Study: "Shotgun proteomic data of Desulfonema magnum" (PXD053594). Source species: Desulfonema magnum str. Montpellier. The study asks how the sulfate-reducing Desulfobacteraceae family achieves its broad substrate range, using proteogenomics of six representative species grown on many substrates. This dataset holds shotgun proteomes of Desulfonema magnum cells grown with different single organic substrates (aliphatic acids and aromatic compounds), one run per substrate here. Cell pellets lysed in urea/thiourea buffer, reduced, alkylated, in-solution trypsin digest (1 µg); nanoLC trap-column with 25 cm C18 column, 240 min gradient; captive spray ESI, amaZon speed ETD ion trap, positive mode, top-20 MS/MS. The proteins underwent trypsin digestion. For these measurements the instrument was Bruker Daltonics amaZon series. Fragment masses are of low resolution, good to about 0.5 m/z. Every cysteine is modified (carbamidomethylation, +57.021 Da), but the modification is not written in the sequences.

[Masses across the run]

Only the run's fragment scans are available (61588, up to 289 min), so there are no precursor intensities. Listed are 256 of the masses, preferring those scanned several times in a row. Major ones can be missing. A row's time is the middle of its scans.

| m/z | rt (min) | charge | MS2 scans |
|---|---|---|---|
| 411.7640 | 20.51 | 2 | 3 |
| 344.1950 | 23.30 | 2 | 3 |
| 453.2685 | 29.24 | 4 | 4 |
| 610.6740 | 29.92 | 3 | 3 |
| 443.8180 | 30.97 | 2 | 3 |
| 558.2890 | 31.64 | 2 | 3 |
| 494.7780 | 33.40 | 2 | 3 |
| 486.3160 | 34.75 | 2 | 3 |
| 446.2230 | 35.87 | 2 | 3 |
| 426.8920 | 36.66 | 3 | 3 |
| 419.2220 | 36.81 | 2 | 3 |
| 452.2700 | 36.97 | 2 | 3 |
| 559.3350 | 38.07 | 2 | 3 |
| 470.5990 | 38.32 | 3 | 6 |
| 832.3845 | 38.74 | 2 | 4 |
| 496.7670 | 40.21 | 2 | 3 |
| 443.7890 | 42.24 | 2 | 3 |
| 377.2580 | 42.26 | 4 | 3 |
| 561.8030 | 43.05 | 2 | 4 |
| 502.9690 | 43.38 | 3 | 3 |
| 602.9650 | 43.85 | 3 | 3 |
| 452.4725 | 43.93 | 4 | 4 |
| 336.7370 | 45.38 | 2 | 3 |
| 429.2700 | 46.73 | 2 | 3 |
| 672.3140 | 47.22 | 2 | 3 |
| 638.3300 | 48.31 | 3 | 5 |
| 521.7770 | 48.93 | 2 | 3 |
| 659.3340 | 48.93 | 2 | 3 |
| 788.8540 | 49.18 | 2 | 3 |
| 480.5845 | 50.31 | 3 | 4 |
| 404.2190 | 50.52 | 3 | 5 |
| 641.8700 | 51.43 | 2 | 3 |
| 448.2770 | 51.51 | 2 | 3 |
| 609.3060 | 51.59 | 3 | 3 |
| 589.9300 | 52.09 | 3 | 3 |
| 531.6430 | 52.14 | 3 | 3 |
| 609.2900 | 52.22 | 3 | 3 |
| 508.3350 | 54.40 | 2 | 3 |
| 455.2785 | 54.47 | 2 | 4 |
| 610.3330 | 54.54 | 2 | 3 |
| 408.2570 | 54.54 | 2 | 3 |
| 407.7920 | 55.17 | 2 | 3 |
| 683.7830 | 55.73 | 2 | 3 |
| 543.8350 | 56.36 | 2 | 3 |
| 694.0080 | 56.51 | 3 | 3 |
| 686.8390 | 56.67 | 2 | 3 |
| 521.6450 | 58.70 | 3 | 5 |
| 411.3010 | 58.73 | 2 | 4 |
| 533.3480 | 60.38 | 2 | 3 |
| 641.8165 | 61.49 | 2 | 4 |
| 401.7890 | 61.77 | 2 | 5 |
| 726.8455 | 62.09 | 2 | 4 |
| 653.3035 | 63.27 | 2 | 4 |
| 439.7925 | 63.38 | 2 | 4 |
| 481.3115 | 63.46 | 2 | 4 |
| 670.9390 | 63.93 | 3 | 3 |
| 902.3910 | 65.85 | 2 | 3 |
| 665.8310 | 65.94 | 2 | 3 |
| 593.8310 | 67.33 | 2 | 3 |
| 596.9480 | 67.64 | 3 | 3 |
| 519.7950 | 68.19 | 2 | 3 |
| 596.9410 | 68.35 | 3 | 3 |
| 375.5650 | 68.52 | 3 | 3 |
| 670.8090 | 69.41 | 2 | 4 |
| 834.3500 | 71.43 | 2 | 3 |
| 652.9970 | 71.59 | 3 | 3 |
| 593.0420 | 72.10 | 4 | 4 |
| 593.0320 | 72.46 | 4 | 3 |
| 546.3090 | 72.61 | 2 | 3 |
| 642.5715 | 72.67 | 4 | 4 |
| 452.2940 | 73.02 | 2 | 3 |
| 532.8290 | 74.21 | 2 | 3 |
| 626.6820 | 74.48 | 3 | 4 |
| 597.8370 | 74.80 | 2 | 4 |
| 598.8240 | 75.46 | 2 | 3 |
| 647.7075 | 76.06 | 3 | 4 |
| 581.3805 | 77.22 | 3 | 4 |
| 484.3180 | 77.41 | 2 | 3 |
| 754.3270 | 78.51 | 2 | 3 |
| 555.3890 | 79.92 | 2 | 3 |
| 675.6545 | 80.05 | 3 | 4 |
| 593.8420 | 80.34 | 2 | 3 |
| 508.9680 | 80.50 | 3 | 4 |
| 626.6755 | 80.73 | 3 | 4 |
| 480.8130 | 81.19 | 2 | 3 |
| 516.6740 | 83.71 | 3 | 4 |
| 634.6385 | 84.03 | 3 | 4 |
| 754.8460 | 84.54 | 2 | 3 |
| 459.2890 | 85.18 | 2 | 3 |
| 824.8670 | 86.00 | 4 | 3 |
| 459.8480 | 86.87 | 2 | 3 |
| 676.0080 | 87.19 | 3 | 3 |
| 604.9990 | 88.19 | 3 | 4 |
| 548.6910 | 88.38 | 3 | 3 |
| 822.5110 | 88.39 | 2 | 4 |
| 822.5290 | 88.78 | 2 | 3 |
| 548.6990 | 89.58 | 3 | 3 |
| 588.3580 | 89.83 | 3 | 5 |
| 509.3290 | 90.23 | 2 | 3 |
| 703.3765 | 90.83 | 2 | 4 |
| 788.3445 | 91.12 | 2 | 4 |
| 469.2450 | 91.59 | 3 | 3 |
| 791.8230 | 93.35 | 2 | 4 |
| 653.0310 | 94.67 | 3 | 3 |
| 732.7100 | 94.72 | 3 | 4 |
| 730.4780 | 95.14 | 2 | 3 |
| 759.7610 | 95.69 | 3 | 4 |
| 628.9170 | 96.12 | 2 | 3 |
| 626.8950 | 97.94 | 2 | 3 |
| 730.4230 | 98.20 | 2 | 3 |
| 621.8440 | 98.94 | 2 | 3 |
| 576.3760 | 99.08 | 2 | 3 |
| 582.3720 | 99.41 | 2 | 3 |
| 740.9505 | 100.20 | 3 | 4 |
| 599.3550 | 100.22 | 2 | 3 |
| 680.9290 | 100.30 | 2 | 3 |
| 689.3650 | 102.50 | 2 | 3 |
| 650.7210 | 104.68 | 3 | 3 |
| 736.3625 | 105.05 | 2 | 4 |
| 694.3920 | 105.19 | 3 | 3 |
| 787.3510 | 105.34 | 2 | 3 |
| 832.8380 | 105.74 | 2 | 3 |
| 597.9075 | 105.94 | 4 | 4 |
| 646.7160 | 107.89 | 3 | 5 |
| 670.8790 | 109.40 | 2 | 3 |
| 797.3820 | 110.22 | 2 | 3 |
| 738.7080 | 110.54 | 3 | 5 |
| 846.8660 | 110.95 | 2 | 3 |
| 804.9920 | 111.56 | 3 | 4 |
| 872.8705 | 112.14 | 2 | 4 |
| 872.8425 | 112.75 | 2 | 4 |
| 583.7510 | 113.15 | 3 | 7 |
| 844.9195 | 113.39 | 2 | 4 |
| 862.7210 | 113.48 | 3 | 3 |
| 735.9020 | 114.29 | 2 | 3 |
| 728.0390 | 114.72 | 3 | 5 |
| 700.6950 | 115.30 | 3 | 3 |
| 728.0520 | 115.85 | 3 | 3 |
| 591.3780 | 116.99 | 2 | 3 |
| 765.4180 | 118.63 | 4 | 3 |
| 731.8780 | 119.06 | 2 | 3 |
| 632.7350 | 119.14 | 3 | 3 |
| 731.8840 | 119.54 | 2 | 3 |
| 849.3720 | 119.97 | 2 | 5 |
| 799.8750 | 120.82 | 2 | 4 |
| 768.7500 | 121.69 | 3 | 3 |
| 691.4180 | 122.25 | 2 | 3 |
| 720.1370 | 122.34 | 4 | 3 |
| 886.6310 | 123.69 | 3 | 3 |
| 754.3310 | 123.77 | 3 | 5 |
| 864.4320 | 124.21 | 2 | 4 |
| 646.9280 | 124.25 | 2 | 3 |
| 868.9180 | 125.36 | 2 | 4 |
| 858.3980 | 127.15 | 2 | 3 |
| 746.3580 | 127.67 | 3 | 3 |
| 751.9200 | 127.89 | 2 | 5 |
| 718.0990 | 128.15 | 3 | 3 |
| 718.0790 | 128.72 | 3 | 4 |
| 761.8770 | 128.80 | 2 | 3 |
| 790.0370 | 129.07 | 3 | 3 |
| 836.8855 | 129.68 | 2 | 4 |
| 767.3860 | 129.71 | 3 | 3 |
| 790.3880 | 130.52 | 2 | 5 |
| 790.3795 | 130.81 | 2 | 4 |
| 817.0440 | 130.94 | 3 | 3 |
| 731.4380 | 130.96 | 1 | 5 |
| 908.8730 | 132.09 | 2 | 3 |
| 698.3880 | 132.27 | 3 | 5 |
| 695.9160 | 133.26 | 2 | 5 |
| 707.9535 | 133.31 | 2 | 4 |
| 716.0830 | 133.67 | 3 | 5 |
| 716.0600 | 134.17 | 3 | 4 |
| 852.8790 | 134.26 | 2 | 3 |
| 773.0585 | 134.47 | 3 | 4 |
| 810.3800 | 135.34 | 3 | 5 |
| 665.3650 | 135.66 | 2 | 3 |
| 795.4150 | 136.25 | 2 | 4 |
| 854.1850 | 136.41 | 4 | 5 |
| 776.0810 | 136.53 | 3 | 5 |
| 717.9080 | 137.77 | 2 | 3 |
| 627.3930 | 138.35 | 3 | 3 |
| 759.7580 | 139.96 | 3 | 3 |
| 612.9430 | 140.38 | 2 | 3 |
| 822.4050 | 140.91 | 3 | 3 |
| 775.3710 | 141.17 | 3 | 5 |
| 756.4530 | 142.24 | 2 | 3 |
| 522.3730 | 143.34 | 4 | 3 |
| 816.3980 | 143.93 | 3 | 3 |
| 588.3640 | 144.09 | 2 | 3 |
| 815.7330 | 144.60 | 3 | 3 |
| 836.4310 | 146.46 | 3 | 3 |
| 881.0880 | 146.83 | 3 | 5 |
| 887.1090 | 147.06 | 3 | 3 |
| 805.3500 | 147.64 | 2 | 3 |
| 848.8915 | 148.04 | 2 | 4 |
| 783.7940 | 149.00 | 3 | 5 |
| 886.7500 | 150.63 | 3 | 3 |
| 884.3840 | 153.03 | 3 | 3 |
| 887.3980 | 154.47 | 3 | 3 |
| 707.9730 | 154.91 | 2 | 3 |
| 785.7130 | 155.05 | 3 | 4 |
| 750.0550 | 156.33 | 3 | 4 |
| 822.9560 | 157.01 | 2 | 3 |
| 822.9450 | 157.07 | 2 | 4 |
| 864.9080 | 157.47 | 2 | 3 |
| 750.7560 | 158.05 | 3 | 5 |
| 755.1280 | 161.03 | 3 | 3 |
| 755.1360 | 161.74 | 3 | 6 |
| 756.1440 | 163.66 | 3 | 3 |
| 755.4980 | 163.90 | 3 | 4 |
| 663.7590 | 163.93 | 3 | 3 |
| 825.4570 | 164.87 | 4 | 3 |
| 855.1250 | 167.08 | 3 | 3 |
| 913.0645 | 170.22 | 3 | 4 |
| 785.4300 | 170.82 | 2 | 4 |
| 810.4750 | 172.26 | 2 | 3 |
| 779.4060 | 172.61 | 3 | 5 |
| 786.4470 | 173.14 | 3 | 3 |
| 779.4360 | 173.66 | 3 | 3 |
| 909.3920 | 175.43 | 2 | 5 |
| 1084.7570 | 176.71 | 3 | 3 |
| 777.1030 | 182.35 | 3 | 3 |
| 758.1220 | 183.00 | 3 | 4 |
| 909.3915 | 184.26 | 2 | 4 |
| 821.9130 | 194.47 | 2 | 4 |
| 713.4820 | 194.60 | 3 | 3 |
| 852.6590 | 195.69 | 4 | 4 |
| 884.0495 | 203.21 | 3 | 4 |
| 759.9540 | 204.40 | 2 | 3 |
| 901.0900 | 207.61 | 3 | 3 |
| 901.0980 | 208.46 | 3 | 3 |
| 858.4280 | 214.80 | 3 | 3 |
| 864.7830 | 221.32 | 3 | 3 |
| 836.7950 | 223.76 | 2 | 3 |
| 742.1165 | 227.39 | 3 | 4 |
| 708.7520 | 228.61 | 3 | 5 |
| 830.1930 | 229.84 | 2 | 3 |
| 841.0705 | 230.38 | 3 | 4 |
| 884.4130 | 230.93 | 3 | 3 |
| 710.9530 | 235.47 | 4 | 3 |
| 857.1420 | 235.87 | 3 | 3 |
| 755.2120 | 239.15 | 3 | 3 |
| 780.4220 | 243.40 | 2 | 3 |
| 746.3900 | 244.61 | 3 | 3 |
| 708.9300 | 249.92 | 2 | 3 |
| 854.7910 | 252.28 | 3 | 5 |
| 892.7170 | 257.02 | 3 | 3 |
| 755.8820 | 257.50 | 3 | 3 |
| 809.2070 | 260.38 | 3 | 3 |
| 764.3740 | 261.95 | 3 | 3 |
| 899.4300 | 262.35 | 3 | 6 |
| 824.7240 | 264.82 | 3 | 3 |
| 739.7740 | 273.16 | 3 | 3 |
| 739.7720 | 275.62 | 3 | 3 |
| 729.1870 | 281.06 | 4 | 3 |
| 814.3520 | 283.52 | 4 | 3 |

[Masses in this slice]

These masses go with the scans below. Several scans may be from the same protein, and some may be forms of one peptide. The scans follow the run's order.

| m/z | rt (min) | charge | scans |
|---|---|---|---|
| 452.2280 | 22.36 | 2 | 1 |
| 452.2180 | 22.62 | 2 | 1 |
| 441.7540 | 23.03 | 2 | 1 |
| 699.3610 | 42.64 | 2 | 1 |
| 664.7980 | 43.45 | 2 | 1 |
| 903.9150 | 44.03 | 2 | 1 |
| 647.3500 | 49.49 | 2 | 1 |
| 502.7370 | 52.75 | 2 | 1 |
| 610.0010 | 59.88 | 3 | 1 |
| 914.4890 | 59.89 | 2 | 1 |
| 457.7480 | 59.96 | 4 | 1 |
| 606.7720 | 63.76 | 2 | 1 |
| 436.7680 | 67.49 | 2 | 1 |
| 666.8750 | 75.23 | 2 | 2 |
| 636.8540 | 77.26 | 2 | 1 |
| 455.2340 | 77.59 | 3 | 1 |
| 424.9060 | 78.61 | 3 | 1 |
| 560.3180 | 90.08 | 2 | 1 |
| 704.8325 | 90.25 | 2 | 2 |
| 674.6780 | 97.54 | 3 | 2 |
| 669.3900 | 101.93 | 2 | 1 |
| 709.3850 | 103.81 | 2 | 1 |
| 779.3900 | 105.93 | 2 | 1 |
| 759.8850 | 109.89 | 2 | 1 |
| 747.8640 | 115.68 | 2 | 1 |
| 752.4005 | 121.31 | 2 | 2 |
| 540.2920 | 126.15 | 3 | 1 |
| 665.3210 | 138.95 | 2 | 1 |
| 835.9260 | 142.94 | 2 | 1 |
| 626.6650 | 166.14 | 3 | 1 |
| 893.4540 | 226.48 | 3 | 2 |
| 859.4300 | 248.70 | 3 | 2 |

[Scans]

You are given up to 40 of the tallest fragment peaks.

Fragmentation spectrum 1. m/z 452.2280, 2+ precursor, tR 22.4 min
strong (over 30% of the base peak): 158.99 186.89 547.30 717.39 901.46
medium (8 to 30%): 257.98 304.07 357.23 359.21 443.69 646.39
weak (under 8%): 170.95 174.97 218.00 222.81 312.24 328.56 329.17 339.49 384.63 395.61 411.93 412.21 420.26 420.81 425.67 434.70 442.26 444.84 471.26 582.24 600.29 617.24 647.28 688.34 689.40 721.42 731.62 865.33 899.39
Suggested sequence: SVAVNEER
Confidence: 0.99
Alternative assignments: nothing close
Source protein: Sulfite reductase, dissimilatory-type, subunit beta (dsrB, A0A975GSN7)
Peaks accounted for:
174.97,y1
304.07,y2
547.30,y4
646.39,y5
717.39,y6
359.21,y6++
186.89,b2
257.98,b3
357.23,b4
158.99,a2
329.17,a4
647.28,y5 iso1

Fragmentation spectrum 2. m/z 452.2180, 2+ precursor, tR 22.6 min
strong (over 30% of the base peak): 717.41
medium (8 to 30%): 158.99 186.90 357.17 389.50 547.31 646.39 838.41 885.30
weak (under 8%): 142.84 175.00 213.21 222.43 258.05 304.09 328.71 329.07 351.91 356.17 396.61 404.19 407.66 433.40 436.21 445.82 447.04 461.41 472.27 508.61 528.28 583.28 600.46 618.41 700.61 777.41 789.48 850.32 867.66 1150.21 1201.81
Same precursor as scan 1 and at about the same time. Shared peaks include scan 1's b2, b3, b4, y2, y4, y5 and y6.
Suggested sequence: SVAVNEER
Confidence: 0.99
Alternative assignments: nothing close
Source protein: Sulfite reductase, dissimilatory-type, subunit beta (dsrB, A0A975GSN7)
Peaks accounted for:
304.09,y2
433.40,y3
547.31,y4
646.39,y5
717.41,y6
186.90,b2
258.05,b3
357.17,b4
600.46,b6
158.99,a2

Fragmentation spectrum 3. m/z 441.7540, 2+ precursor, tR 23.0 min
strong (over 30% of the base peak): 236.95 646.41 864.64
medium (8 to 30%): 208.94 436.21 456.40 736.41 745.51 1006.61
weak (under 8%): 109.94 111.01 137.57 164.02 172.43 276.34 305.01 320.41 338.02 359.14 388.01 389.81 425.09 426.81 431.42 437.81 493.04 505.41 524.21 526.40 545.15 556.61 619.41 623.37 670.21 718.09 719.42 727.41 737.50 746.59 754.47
Suggested sequence: HVTGEVIK
Confidence: 0.99
Alternative assignments: nothing close
Source protein: Beta-ketoacyl-ACP reductase (dnm_055550, A0A975BQT5)
Peaks accounted for:
359.14,y3
646.41,y6
745.51,y7
236.95,b2
338.02,b3
524.21,b5
623.37,b6
736.41,b7
727.41,y7-H2O
208.94,a2

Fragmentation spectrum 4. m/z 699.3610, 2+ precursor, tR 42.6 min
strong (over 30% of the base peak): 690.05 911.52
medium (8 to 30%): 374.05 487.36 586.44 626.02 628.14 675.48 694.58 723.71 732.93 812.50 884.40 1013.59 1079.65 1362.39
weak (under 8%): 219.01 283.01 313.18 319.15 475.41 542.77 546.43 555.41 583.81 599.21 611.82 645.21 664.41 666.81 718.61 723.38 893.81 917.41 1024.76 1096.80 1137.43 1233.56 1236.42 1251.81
Suggested sequence: AACAIVHENLTAK
Confidence: 0.99
Alternative assignments: nothing close
Source protein: 2-amino-3,7-dideoxy-D-threo-hept-6-ulosonate synthase (aroA', A0A975BV66)
Peaks accounted for:
319.15,y3
546.43,y5
675.48,y6
812.50,y7
911.52,y8
1024.76,y9
374.05,b4
487.36,b5
586.44,b6
723.71,b7
1079.65,b10
1251.81,b12
1233.56,b12-H2O
690.05,p-H2O++

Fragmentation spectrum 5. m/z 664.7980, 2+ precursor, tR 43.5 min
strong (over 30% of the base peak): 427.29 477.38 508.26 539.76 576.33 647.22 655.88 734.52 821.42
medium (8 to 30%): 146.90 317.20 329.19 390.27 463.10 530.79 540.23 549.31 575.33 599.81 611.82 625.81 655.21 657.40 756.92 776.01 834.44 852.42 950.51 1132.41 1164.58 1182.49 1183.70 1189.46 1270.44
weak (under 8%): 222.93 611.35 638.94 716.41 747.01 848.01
Suggested sequence: SYQESGTVCGIK
Confidence: 0.99
Alternative assignments: nothing close
Source protein: Phosphoribosylaminoimidazole-succinocarboxamide synthase (purC, A0A975BQQ7)
Peaks accounted for:
317.20,y3
477.38,y4
576.33,y5
734.52,y7
821.42,y8
950.51,y9
539.76,y10++
508.26,b4
852.42,b8
1182.49,b11
716.41,y7-H2O
530.79,y10-H2O++
834.44,b8-H2O
1164.58,b11-H2O
655.88,p-H2O++

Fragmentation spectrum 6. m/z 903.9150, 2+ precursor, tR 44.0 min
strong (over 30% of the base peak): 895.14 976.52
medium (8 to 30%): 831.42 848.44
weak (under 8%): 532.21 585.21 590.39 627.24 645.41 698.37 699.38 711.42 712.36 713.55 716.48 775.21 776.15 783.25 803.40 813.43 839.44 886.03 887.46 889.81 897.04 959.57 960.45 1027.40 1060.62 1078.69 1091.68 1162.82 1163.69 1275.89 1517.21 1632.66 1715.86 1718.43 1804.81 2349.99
Suggested sequence: EICEIADKHCGGYVR
Confidence: 0.99
Alternative assignments: nothing close
Source protein: Sulfite reductase, dissimilatory-type, subunit beta (dsrB, A0A975GSN7)
Peaks accounted for:
711.42,y6
848.44,y7
976.52,y8
1162.82,y10
1275.89,y11
783.25,y13++
839.44,y14++
645.41,b5
716.48,b6
831.42,b7
627.24,b5-H2O
698.37,b6-H2O
699.38,b6-NH3
813.43,b7-H2O
1078.69,b9-H2O
895.14,p-H2O++
712.36,y6 iso1
1163.69,y10 iso1

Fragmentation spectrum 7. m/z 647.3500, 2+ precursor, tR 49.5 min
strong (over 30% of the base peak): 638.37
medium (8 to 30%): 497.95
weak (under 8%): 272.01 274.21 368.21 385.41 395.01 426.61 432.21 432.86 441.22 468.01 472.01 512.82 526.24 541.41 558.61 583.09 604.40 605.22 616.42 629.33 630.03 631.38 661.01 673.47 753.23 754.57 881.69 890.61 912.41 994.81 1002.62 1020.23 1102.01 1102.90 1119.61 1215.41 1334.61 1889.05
Suggested sequence: EGIIQHTQIVR
Confidence: 0.99
Alternative assignments: nothing close
Source protein: Thiol peroxidase (tpx, A0A975GLF5)
Peaks accounted for:
274.21,y2
616.42,y5
753.23,y6
994.81,y8
497.95,y8++
583.09,y10++
541.41,b5
1119.61,b10
395.01,b4-H2O
272.01,a3
638.37,p-H2O++

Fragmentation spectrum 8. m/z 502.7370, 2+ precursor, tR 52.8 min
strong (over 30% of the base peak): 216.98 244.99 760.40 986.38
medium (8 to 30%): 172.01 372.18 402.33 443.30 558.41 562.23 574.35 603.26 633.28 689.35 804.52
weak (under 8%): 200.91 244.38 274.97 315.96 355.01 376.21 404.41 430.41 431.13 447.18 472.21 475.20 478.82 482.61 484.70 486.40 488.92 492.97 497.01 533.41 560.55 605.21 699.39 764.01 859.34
Suggested sequence: MIADMAPGAK
Confidence: 0.99
Alternative assignments: nothing close
Source protein: Pterin-binding domain-containing protein (dnm_013350, A0A975BHW6)
Peaks accounted for:
372.18,y4
443.30,y5
574.35,y6
689.35,y7
760.40,y8
244.99,b2
431.13,b4
562.23,b5
633.28,b6
216.98,a2
605.21,a6

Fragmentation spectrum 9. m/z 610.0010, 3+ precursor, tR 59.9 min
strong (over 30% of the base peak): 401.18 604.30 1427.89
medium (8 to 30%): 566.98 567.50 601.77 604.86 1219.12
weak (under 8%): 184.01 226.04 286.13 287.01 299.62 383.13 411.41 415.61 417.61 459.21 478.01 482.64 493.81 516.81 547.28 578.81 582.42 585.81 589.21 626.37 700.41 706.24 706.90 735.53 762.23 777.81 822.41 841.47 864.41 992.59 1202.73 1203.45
Suggested sequence: ERDPKPIQEEALFQK
Confidence: 0.99
Alternative assignments: nothing close
Source protein: Pterin-binding domain-containing protein (dnm_013350, A0A975BHW6)
Peaks accounted for:
735.53,y6
864.41,y7
992.59,y8
1202.73,y10
601.77,y10++
1427.89,y12
566.98,y14+++
401.18,b3
626.37,b5
547.28,b9++
777.81,b13++
604.30,p-H2O+++

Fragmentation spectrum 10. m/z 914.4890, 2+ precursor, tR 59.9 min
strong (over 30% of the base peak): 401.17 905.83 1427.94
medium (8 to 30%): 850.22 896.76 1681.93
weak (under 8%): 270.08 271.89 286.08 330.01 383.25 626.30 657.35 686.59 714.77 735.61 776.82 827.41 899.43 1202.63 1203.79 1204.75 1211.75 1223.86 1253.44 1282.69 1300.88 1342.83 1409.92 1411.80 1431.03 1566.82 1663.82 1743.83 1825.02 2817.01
Same neutral mass as scan 9, at another charge and at about the same time. Shared peaks include that scan's b3, b5 and y12.
Suggested sequence: ERDPKPIQEEALFQK
Confidence: 0.90
Alternative assignments: nothing close
Source protein: Pterin-binding domain-containing protein (dnm_013350, A0A975BHW6)
Peaks accounted for:
1427.94,y12
850.22,y14++
286.08,b2
401.17,b3
626.30,b5
1681.93,b14
1409.92,y12-H2O
383.25,b3-H2O
1663.82,b14-H2O
905.83,p-H2O++

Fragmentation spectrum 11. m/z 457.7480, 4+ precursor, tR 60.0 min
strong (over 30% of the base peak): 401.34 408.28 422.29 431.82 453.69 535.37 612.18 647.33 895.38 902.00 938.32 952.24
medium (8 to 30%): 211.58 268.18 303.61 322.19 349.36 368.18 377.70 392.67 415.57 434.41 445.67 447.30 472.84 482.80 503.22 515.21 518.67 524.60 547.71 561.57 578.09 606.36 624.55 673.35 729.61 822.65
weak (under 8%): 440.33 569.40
Suggested sequence: ERDPKPIQEEALFQK
Confidence: 0.99
Alternative assignments: nothing close
Source protein: Pterin-binding domain-containing protein (dnm_013350, A0A975BHW6)
Peaks accounted for:
422.29,y3
211.58,y3++
535.37,y4
606.36,y5
368.18,y6++
515.21,y13+++
401.34,b3
482.80,b8++
547.71,b9++
612.18,b10++
408.28,b10+++
647.33,b11++
268.18,b2-H2O or y4++

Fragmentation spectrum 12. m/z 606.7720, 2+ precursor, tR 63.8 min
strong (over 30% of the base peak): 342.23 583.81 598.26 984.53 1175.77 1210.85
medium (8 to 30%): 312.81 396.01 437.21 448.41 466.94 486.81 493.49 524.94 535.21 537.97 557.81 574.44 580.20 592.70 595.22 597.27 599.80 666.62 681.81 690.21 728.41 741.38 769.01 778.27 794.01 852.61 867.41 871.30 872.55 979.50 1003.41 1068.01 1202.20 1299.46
Suggested sequence: NNIEFM[+15.9949]VDSK
Confidence: 0.98
Alternative assignments: nothing close
Source protein: Sulfite reductase, dissimilatory-type, subunit beta (dsrB, A0A975GSN7)
Peaks accounted for:
448.41,y4
595.22,y5
871.30,y7
984.53,y8
342.23,b3
979.50,b8
598.26,p-H2O++

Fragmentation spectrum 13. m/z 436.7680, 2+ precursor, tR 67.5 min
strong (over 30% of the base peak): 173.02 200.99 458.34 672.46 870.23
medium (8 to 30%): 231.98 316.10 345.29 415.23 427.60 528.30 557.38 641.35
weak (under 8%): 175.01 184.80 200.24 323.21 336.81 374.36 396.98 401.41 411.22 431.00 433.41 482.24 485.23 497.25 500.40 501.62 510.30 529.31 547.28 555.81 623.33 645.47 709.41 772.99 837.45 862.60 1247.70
Suggested sequence: TVDVILGR
Confidence: 0.99
Alternative assignments: nothing close
Source protein: Pterin-binding domain-containing protein (dnm_013350, A0A975BHW6)
Peaks accounted for:
175.01,y1
231.98,y2
345.29,y3
458.34,y4
557.38,y5
672.46,y6
336.81,y6++
200.99,b2
316.10,b3
415.23,b4
528.30,b5
641.35,b6
510.30,b5-H2O
623.33,b6-H2O
173.02,a2
500.40,a5
427.60,p-H2O++
529.31,b5 iso1

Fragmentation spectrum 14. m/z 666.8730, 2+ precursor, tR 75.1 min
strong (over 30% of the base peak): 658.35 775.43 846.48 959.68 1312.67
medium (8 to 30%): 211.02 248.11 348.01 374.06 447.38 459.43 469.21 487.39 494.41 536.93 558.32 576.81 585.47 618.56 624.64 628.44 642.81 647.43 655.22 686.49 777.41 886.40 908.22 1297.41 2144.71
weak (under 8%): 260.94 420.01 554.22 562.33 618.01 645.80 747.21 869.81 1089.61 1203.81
Suggested sequence: YPIIAVNDAQTK
Confidence: 0.99
Alternative assignments: nothing close
Source protein: Adenosylhomocysteinase (ahcY, A0A975GNU8)
Peaks accounted for:
248.11,y2
447.38,y4
562.33,y5
775.43,y7
846.48,y8
959.68,y9
536.93,y10++
585.47,y11++
260.94,b2
374.06,b3
487.39,b4
558.32,b5
886.40,b8
469.21,b4-H2O
459.43,a4

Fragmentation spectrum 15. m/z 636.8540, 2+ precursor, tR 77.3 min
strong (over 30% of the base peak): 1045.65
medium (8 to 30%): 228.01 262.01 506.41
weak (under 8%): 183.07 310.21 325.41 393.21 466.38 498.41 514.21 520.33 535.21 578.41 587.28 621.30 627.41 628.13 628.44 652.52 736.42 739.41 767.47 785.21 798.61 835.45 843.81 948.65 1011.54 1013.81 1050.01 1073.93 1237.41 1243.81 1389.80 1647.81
Suggested sequence: VKPLVDDLMSR
Confidence: 0.99
Alternative assignments: nothing close
Source protein: Sulfite reductase, dissimilatory-type, subunit beta (dsrB, A0A975GSN7)
Peaks accounted for:
262.01,y2
393.21,y3
506.41,y4
621.30,y5
736.42,y6
835.45,y7
948.65,y8
1045.65,y9
587.28,y10++
228.01,b2
652.52,b6
767.47,b7
1011.54,b9
520.33,b5-NH3
628.13,p-H2O++

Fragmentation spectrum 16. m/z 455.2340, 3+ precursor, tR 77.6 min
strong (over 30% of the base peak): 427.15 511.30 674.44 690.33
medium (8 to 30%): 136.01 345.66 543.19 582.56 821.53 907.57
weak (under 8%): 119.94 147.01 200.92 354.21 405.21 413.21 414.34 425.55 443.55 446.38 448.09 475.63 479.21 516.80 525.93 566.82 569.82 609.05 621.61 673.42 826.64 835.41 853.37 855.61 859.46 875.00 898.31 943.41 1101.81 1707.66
Suggested sequence: HFEEFYPPAVK
Confidence: 0.99
Alternative assignments: nothing close
Source protein: Sulfite reductase, dissimilatory-type, subunit beta (dsrB, A0A975GSN7)
Peaks accounted for:
147.01,y1
511.30,y5
674.44,y6
821.53,y7
543.19,b4
690.33,b5
345.66,b5++
853.37,b6
427.15,b6++
119.94,imm F
136.01,imm Y

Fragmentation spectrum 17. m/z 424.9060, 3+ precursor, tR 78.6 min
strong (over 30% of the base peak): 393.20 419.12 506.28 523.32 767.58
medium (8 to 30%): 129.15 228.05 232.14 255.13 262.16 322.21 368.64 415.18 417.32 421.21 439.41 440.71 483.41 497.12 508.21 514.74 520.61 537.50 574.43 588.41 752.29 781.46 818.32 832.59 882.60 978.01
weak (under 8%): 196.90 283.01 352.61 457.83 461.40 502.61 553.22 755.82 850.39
Same neutral mass as scan 15, in a different charge state. The peaks in common include scan 15's b2, b7, y2, y3 and y4.
Suggested sequence: VKPLVDDLMSR
Confidence: 0.99
Alternative assignments: nothing close
Source protein: Sulfite reductase, dissimilatory-type, subunit beta (dsrB, A0A975GSN7)
Peaks accounted for:
262.16,y2
393.20,y3
506.28,y4
368.64,y6++
523.32,y9++
228.05,b2
537.50,b5
767.58,b7
440.71,b8++
421.21,b4-NH3
419.12,p-H2O+++

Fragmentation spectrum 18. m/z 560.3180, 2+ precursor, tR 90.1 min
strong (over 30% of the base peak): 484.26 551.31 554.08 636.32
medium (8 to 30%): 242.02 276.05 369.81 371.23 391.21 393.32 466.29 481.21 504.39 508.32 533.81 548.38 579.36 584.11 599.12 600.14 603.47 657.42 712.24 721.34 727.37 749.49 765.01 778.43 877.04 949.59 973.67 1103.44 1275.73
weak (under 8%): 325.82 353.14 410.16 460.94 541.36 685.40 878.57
Suggested sequence: IGAELGADFVK
Confidence: 0.99
Alternative assignments: nothing close
Source protein: 2-amino-3,7-dideoxy-D-threo-hept-6-ulosonate synthase (aroA', A0A975BV66)
Peaks accounted for:
393.32,y3
508.32,y4
579.36,y5
636.32,y6
749.49,y7
878.57,y8
949.59,y9
371.23,b4
484.26,b5
541.36,b6
727.37,b8
973.67,b10
353.14,b4-H2O
466.29,b5-H2O
551.31,p-H2O++

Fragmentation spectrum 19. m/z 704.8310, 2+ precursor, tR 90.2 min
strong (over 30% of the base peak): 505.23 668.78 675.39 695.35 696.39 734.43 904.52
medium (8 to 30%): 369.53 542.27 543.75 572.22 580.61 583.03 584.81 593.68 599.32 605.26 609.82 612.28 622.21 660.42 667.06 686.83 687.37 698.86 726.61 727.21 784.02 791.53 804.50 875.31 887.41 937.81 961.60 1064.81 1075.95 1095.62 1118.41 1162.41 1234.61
Suggested sequence: ALEYGAEGIGLCR
Confidence: 0.99
Alternative assignments: nothing close
Source protein: Pyruvate, phosphate dikinase (ppdK, A0A975BT53)
Peaks accounted for:
505.23,y4
675.39,y6
804.50,y7
1095.62,y10
605.26,b6
734.43,b7
791.53,b8
904.52,b9
961.60,b10
1234.61,b12
695.35,p-H2O++

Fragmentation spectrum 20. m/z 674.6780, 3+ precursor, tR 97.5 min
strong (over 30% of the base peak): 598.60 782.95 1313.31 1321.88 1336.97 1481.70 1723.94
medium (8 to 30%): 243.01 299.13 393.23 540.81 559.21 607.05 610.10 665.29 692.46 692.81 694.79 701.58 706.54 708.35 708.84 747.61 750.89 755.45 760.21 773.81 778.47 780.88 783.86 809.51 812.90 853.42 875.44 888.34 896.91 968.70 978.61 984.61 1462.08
Suggested sequence: NAIVSGGSQGIGTATSVEFAR
Confidence: 0.90
Alternative assignments: nothing close
Source protein: Beta-ketoacyl-ACP reductase (dnm_055550, A0A975BQT5)
Peaks accounted for:
393.23,y3
708.35,y6
809.51,y7
1336.97,y13
812.90,y17++
1723.94,y18
299.13,b3
984.61,b11
701.58,b16++
750.89,b17++
598.60,b14-H2O++
692.46,b16-H2O++

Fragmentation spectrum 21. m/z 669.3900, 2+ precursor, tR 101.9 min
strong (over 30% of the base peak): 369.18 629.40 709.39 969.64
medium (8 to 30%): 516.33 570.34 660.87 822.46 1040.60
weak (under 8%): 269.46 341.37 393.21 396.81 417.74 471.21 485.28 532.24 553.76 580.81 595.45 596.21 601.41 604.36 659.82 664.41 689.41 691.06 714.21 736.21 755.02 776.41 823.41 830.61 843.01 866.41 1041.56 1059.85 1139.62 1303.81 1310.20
Suggested sequence: VVVAFIPNEPPR
Confidence: 0.99
Alternative assignments: nothing close
Source protein: Sulfite reductase, dissimilatory-type, subunit beta (dsrB, A0A975GSN7)
Peaks accounted for:
709.39,y6
822.46,y7
485.28,y8++
1040.60,y9
1139.62,y10
570.34,y10++
516.33,b5
629.40,b6
341.37,a4
601.41,a6
369.18,y3 or b4
969.64,y8 or b9
1041.56,y9 iso1

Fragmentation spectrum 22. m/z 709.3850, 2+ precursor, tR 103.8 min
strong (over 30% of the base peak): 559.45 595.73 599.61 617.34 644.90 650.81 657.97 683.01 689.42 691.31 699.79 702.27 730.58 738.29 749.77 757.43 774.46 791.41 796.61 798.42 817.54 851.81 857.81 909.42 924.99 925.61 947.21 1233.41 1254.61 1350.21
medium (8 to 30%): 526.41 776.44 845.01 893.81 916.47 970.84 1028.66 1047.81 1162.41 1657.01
Suggested sequence: IAADMVEEGLITR
Confidence: 0.99
Alternative assignments: nothing close
Source protein: Pyruvate, phosphate dikinase (ppdK, A0A975BT53)
Peaks accounted for:
559.45,y5
817.54,y7
1047.81,y9
1162.41,y10
1233.41,y11
617.34,y11++
730.58,b7
916.47,b9 or y8

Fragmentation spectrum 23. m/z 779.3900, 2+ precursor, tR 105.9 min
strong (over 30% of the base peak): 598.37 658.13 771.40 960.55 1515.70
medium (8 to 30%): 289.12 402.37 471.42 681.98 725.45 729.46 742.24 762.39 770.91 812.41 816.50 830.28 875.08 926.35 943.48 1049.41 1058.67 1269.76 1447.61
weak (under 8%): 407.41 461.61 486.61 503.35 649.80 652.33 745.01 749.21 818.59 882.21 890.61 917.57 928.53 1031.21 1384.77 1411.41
Suggested sequence: IEWANQSMPVLNR
Confidence: 0.99
Alternative assignments: nothing close
Source protein: Adenosylhomocysteinase (ahcY, A0A975GNU8)
Peaks accounted for:
289.12,y2
402.37,y3
598.37,y5
729.46,y6
816.50,y7
1058.67,y9
658.13,y11++
742.24,b6
960.55,b8
1269.76,b11
725.45,b6-NH3
812.41,b7-NH3
943.48,b8-NH3

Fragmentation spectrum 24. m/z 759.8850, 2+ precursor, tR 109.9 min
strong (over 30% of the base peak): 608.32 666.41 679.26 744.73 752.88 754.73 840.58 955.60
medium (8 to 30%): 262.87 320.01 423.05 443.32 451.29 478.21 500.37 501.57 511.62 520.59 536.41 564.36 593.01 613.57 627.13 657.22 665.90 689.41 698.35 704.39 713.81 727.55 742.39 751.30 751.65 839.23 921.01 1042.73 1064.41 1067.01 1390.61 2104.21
Suggested sequence: GMDFIDINLGPAKK
Confidence: 0.99
Alternative assignments: nothing close
Source protein: Pterin-binding domain-containing protein (dnm_013350, A0A975BHW6)
Peaks accounted for:
443.32,y4
500.37,y5
613.57,y6
727.55,y7
840.58,y8
955.60,y9
478.21,y9++
608.32,y11++
665.90,y12++
451.29,b4
564.36,b5
679.26,b6
423.05,a4
536.41,a5

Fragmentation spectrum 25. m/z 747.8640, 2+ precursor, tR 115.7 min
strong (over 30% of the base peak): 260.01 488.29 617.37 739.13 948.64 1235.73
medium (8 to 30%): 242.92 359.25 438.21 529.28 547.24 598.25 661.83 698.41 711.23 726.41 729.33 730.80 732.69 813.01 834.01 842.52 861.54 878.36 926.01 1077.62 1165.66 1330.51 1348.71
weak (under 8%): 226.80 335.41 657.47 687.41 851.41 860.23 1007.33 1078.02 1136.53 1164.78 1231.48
Suggested sequence: VCASESLMEEVLK
Confidence: 0.99
Alternative assignments: nothing close
Source protein: Short-chain-enoyl-CoA hydratase (crt, A0A975BIL2)
Peaks accounted for:
359.25,y3
488.29,y4
617.37,y5
861.54,y7
948.64,y8
1077.62,y9
1164.78,y10
1235.73,y11
698.41,y12++
547.24,b5
878.36,b8
1007.33,b9
1136.53,b10
1348.71,b12
529.28,b5-H2O
729.33,b7-H2O
860.23,b8-H2O
1330.51,b12-H2O
260.01,b2 or y2
739.13,p-H2O++

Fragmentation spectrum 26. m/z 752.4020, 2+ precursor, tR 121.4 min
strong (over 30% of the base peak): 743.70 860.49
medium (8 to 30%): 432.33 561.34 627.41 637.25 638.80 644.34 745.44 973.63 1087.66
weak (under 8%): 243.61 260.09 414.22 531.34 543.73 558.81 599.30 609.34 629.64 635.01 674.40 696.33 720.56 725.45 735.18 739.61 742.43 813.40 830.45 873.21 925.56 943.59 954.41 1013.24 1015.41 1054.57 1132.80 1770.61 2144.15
Suggested sequence: LDTSNIDAIEATLK
Confidence: 0.99
Alternative assignments: nothing close
Source protein: Pterin-binding domain-containing protein (dnm_013350, A0A975BHW6)
Peaks accounted for:
260.09,y2
432.33,y4
561.34,y5
674.40,y6
745.44,y7
860.49,y8
973.63,y9
1087.66,y10
638.80,y12++
696.33,y13++
531.34,b5
644.34,b6
830.45,b8
943.59,b9
414.22,y4-H2O
627.41,b6-NH3
742.43,b7-NH3
813.40,b8-NH3
925.56,b9-H2O
1054.57,b10-H2O
743.70,p-H2O++

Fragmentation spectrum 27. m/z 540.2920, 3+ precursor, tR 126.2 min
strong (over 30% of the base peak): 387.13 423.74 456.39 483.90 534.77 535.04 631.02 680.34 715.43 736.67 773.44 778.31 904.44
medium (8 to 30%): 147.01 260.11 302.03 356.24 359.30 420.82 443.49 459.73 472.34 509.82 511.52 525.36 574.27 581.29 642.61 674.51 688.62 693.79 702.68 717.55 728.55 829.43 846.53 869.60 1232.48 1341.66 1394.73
Suggested sequence: DKIVDMAMNEIVLK
Confidence: 0.99
Alternative assignments: nothing close
Source protein: Beta-ketoacyl-ACP reductase (dnm_055550, A0A975BQT5)
Peaks accounted for:
147.01,y1
260.11,y2
359.30,y3
472.34,y4
715.43,y6
846.53,y7
423.74,y7++
459.73,y8++
688.62,y12++
456.39,b4
773.44,b7
387.13,b7++
904.44,b8
509.82,b9++
574.27,b10++
631.02,b11++
680.34,b12++
736.67,b13++
1341.66,b12-H2O

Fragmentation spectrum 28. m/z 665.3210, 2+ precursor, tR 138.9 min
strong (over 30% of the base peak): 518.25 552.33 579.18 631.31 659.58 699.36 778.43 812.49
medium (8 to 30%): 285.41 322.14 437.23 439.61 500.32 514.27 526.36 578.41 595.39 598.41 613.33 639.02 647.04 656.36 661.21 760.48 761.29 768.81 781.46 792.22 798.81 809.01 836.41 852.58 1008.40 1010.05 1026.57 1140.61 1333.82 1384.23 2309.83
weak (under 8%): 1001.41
Suggested sequence: ATMDVLFDDFR
Confidence: 0.99
Alternative assignments: nothing close
Source protein: Sulfite reductase, dissimilatory-type, subunit beta (dsrB, A0A975GSN7)
Peaks accounted for:
322.14,y2
437.23,y3
552.33,y4
699.36,y5
812.49,y6
1026.57,y8
579.18,y9++
518.25,b5
631.31,b6
778.43,b7
1008.40,b9
1140.61,y9-NH3
500.32,b5-H2O
613.33,b6-H2O
760.48,b7-H2O
656.36,p-H2O++

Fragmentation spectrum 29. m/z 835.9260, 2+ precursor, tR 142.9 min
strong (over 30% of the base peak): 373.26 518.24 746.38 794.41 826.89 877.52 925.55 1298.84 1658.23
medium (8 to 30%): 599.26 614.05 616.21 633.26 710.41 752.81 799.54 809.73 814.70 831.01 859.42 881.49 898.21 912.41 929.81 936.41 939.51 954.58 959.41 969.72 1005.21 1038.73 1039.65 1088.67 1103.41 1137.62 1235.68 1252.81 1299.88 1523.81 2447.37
Suggested sequence: ISAFDVIMPNPIPEK
Confidence: 0.99
Alternative assignments: nothing close
Source protein: Phosphoribosylaminoimidazole-succinocarboxamide synthase (purC, A0A975BQQ7)
Peaks accounted for:
373.26,y3
794.41,y7
925.55,y8
1038.73,y9
1137.62,y10
1252.81,y11
633.26,b6
746.38,b7
877.52,b8
1088.67,b10
1298.84,b12
1235.68,y11-NH3
859.42,b8-H2O
826.89,p-H2O++
1299.88,b12 iso1

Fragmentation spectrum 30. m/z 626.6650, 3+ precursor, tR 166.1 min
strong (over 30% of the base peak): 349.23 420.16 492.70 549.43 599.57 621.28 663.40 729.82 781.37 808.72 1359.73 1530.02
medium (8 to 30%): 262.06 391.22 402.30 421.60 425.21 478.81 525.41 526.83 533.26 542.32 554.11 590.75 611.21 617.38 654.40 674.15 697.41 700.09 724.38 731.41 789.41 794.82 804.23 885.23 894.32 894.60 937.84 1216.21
Suggested sequence: VGEAEDVANVITFLASDK
Confidence: 0.99
Alternative assignments: nothing close
Source protein: Beta-ketoacyl-ACP reductase (dnm_055550, A0A975BQT5)
Peaks accounted for:
262.06,y2
349.23,y3
420.16,y4
533.26,y5
781.37,y7
391.22,y7++
894.32,y8
554.11,y10++
700.09,b7
885.23,b9
492.70,b10++
549.43,b11++
599.57,b12++
729.82,b14++
808.72,b16++
402.30,y4-H2O
590.75,b12-H2O++

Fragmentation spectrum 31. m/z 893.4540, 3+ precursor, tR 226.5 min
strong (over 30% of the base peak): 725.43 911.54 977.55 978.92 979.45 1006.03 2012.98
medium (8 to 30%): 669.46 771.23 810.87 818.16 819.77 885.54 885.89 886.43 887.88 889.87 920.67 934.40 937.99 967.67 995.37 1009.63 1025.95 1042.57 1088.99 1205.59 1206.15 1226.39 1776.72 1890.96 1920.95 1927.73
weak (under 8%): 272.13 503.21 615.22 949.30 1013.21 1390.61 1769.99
Suggested sequence: MVPMVAEYGVDFIALMWGPEGLPR
Confidence: 0.90
Alternative assignments: nothing close
Source protein: Pterin-binding domain-containing protein (dnm_013350, A0A975BHW6)
Peaks accounted for:
272.13,y2
725.43,y7
911.54,y8
1042.57,y9
1226.39,y11
1920.95,y17
1025.95,y18++
977.55,b17++
1006.03,b18++
887.88,p-H2O+++

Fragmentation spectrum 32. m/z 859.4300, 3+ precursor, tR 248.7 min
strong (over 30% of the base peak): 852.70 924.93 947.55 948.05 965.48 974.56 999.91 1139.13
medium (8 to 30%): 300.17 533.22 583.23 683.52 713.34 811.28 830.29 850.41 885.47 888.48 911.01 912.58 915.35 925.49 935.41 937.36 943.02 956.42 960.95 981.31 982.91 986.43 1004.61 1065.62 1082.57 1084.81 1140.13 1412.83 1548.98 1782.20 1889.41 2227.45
Suggested sequence: DGHELMPWVVQTVQEVVTDLPLA
Confidence: 0.90
Alternative assignments: nothing close
Source protein: Pterin-binding domain-containing protein (dnm_013350, A0A975BHW6)
Peaks accounted for:
300.17,y3
956.42,y9
1084.81,y10
1412.83,y13
683.52,b6
1065.62,b9
533.22,b9++
811.28,b14++
924.93,b16++
974.56,b17++
1082.57,b19++
1139.13,b20++
965.48,b17-H2O++
583.23,b10++ or y11-H2O++

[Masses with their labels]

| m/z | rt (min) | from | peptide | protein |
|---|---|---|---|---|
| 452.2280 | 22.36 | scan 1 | SVAVNEER | dsrB |
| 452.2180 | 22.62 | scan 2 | SVAVNEER | dsrB |
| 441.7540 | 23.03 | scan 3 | HVTGEVIK | Beta-ketoacyl-ACP reductase (A0A975BQT5) |
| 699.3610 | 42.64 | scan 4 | AACAIVHENLTAK | aroA' |
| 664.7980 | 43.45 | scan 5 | SYQESGTVCGIK | purC |
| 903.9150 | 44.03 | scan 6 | EICEIADKHCGGYVR | dsrB |
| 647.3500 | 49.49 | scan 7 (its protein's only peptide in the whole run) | EGIIQHTQIVR | tpx (rests on one peptide) |
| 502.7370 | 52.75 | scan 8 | MIADMAPGAK | Pterin-binding domain-containing protein (A0A975BHW6) |
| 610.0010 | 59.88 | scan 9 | ERDPKPIQEEALFQK | Pterin-binding domain-containing protein (A0A975BHW6) |
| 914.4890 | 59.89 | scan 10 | ERDPKPIQEEALFQK | Pterin-binding domain-containing protein (A0A975BHW6) |
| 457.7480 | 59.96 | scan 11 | ERDPKPIQEEALFQK | Pterin-binding domain-containing protein (A0A975BHW6) |
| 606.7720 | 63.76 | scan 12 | NNIEFM[+15.9949]VDSK | dsrB |
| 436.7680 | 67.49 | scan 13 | TVDVILGR | Pterin-binding domain-containing protein (A0A975BHW6) |
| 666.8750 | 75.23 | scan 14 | YPIIAVNDAQTK | ahcY |
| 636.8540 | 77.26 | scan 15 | VKPLVDDLMSR | dsrB |
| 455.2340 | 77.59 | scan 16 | HFEEFYPPAVK | dsrB |
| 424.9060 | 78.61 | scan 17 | VKPLVDDLMSR | dsrB |
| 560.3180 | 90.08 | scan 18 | IGAELGADFVK | aroA' |
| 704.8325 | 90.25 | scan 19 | ALEYGAEGIGLCR | ppdK |
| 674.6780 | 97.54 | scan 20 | NAIVSGGSQGIGTATSVEFAR | Beta-ketoacyl-ACP reductase (A0A975BQT5) |
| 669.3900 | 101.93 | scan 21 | VVVAFIPNEPPR | dsrB |
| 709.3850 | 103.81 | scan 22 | IAADMVEEGLITR | ppdK |
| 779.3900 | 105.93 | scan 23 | IEWANQSMPVLNR | ahcY |
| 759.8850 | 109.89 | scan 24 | GMDFIDINLGPAKK | Pterin-binding domain-containing protein (A0A975BHW6) |
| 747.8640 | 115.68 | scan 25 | VCASESLMEEVLK | crt |
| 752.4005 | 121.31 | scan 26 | LDTSNIDAIEATLK | Pterin-binding domain-containing protein (A0A975BHW6) |
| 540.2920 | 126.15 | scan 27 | DKIVDMAMNEIVLK | Beta-ketoacyl-ACP reductase (A0A975BQT5) |
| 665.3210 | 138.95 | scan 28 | ATMDVLFDDFR | dsrB |
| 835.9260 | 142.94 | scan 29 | ISAFDVIMPNPIPEK | purC |
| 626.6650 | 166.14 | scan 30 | VGEAEDVANVITFLASDK | Beta-ketoacyl-ACP reductase (A0A975BQT5) |
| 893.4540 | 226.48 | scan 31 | MVPMVAEYGVDFIALMWGPEGLPR | Pterin-binding domain-containing protein (A0A975BHW6) |
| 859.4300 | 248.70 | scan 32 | DGHELMPWVVQTVQEVVTDLPLA | Pterin-binding domain-containing protein (A0A975BHW6) |

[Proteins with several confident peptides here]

- Scans 1, 2, 6, 12, 15, 16, 17, 21 and 28: 7 peptides of Sulfite reductase, dissimilatory-type, subunit beta (dsrB, A0A975GSN7). These scans cover residues 25-35, 80-94, 99-108, 111-121, 164-174, 251-258 and 302-313 of its 382 residues.
- Scans 3, 20, 27 and 30: 4 peptides of Beta-ketoacyl-ACP reductase (dnm_055550, A0A975BQT5). These scans cover residues 7-27, 200-213, 215-232 and 235-242 of its 249 residues.
- Scans 4 and 18: 2 peptides of 2-amino-3,7-dideoxy-D-threo-hept-6-ulosonate synthase (aroA', A0A975BV66). These scans cover residues 169-179 and 246-258 of its 267 residues.
- Scans 5 and 29: 2 peptides of Phosphoribosylaminoimidazole-succinocarboxamide synthase (purC, A0A975BQQ7). These scans cover residues 148-162 and 234-245 of its 402 residues.
- Scans 8, 9, 10, 11, 13, 24, 26, 31 and 32: 7 peptides of Pterin-binding domain-containing protein (dnm_013350, A0A975BHW6). These scans cover residues 21-35, 38-88, 114-137, 188-197 and 281-288 of its 298 residues.
- Scans 14 and 23: 2 peptides of Adenosylhomocysteinase (ahcY, A0A975GNU8). These scans cover residues 18-30 and 169-180 of its 418 residues.
- Scans 19 and 22: 2 peptides of Pyruvate, phosphate dikinase (ppdK, A0A975BT53). These scans cover residues 359-371 and 564-576 of its 907 residues.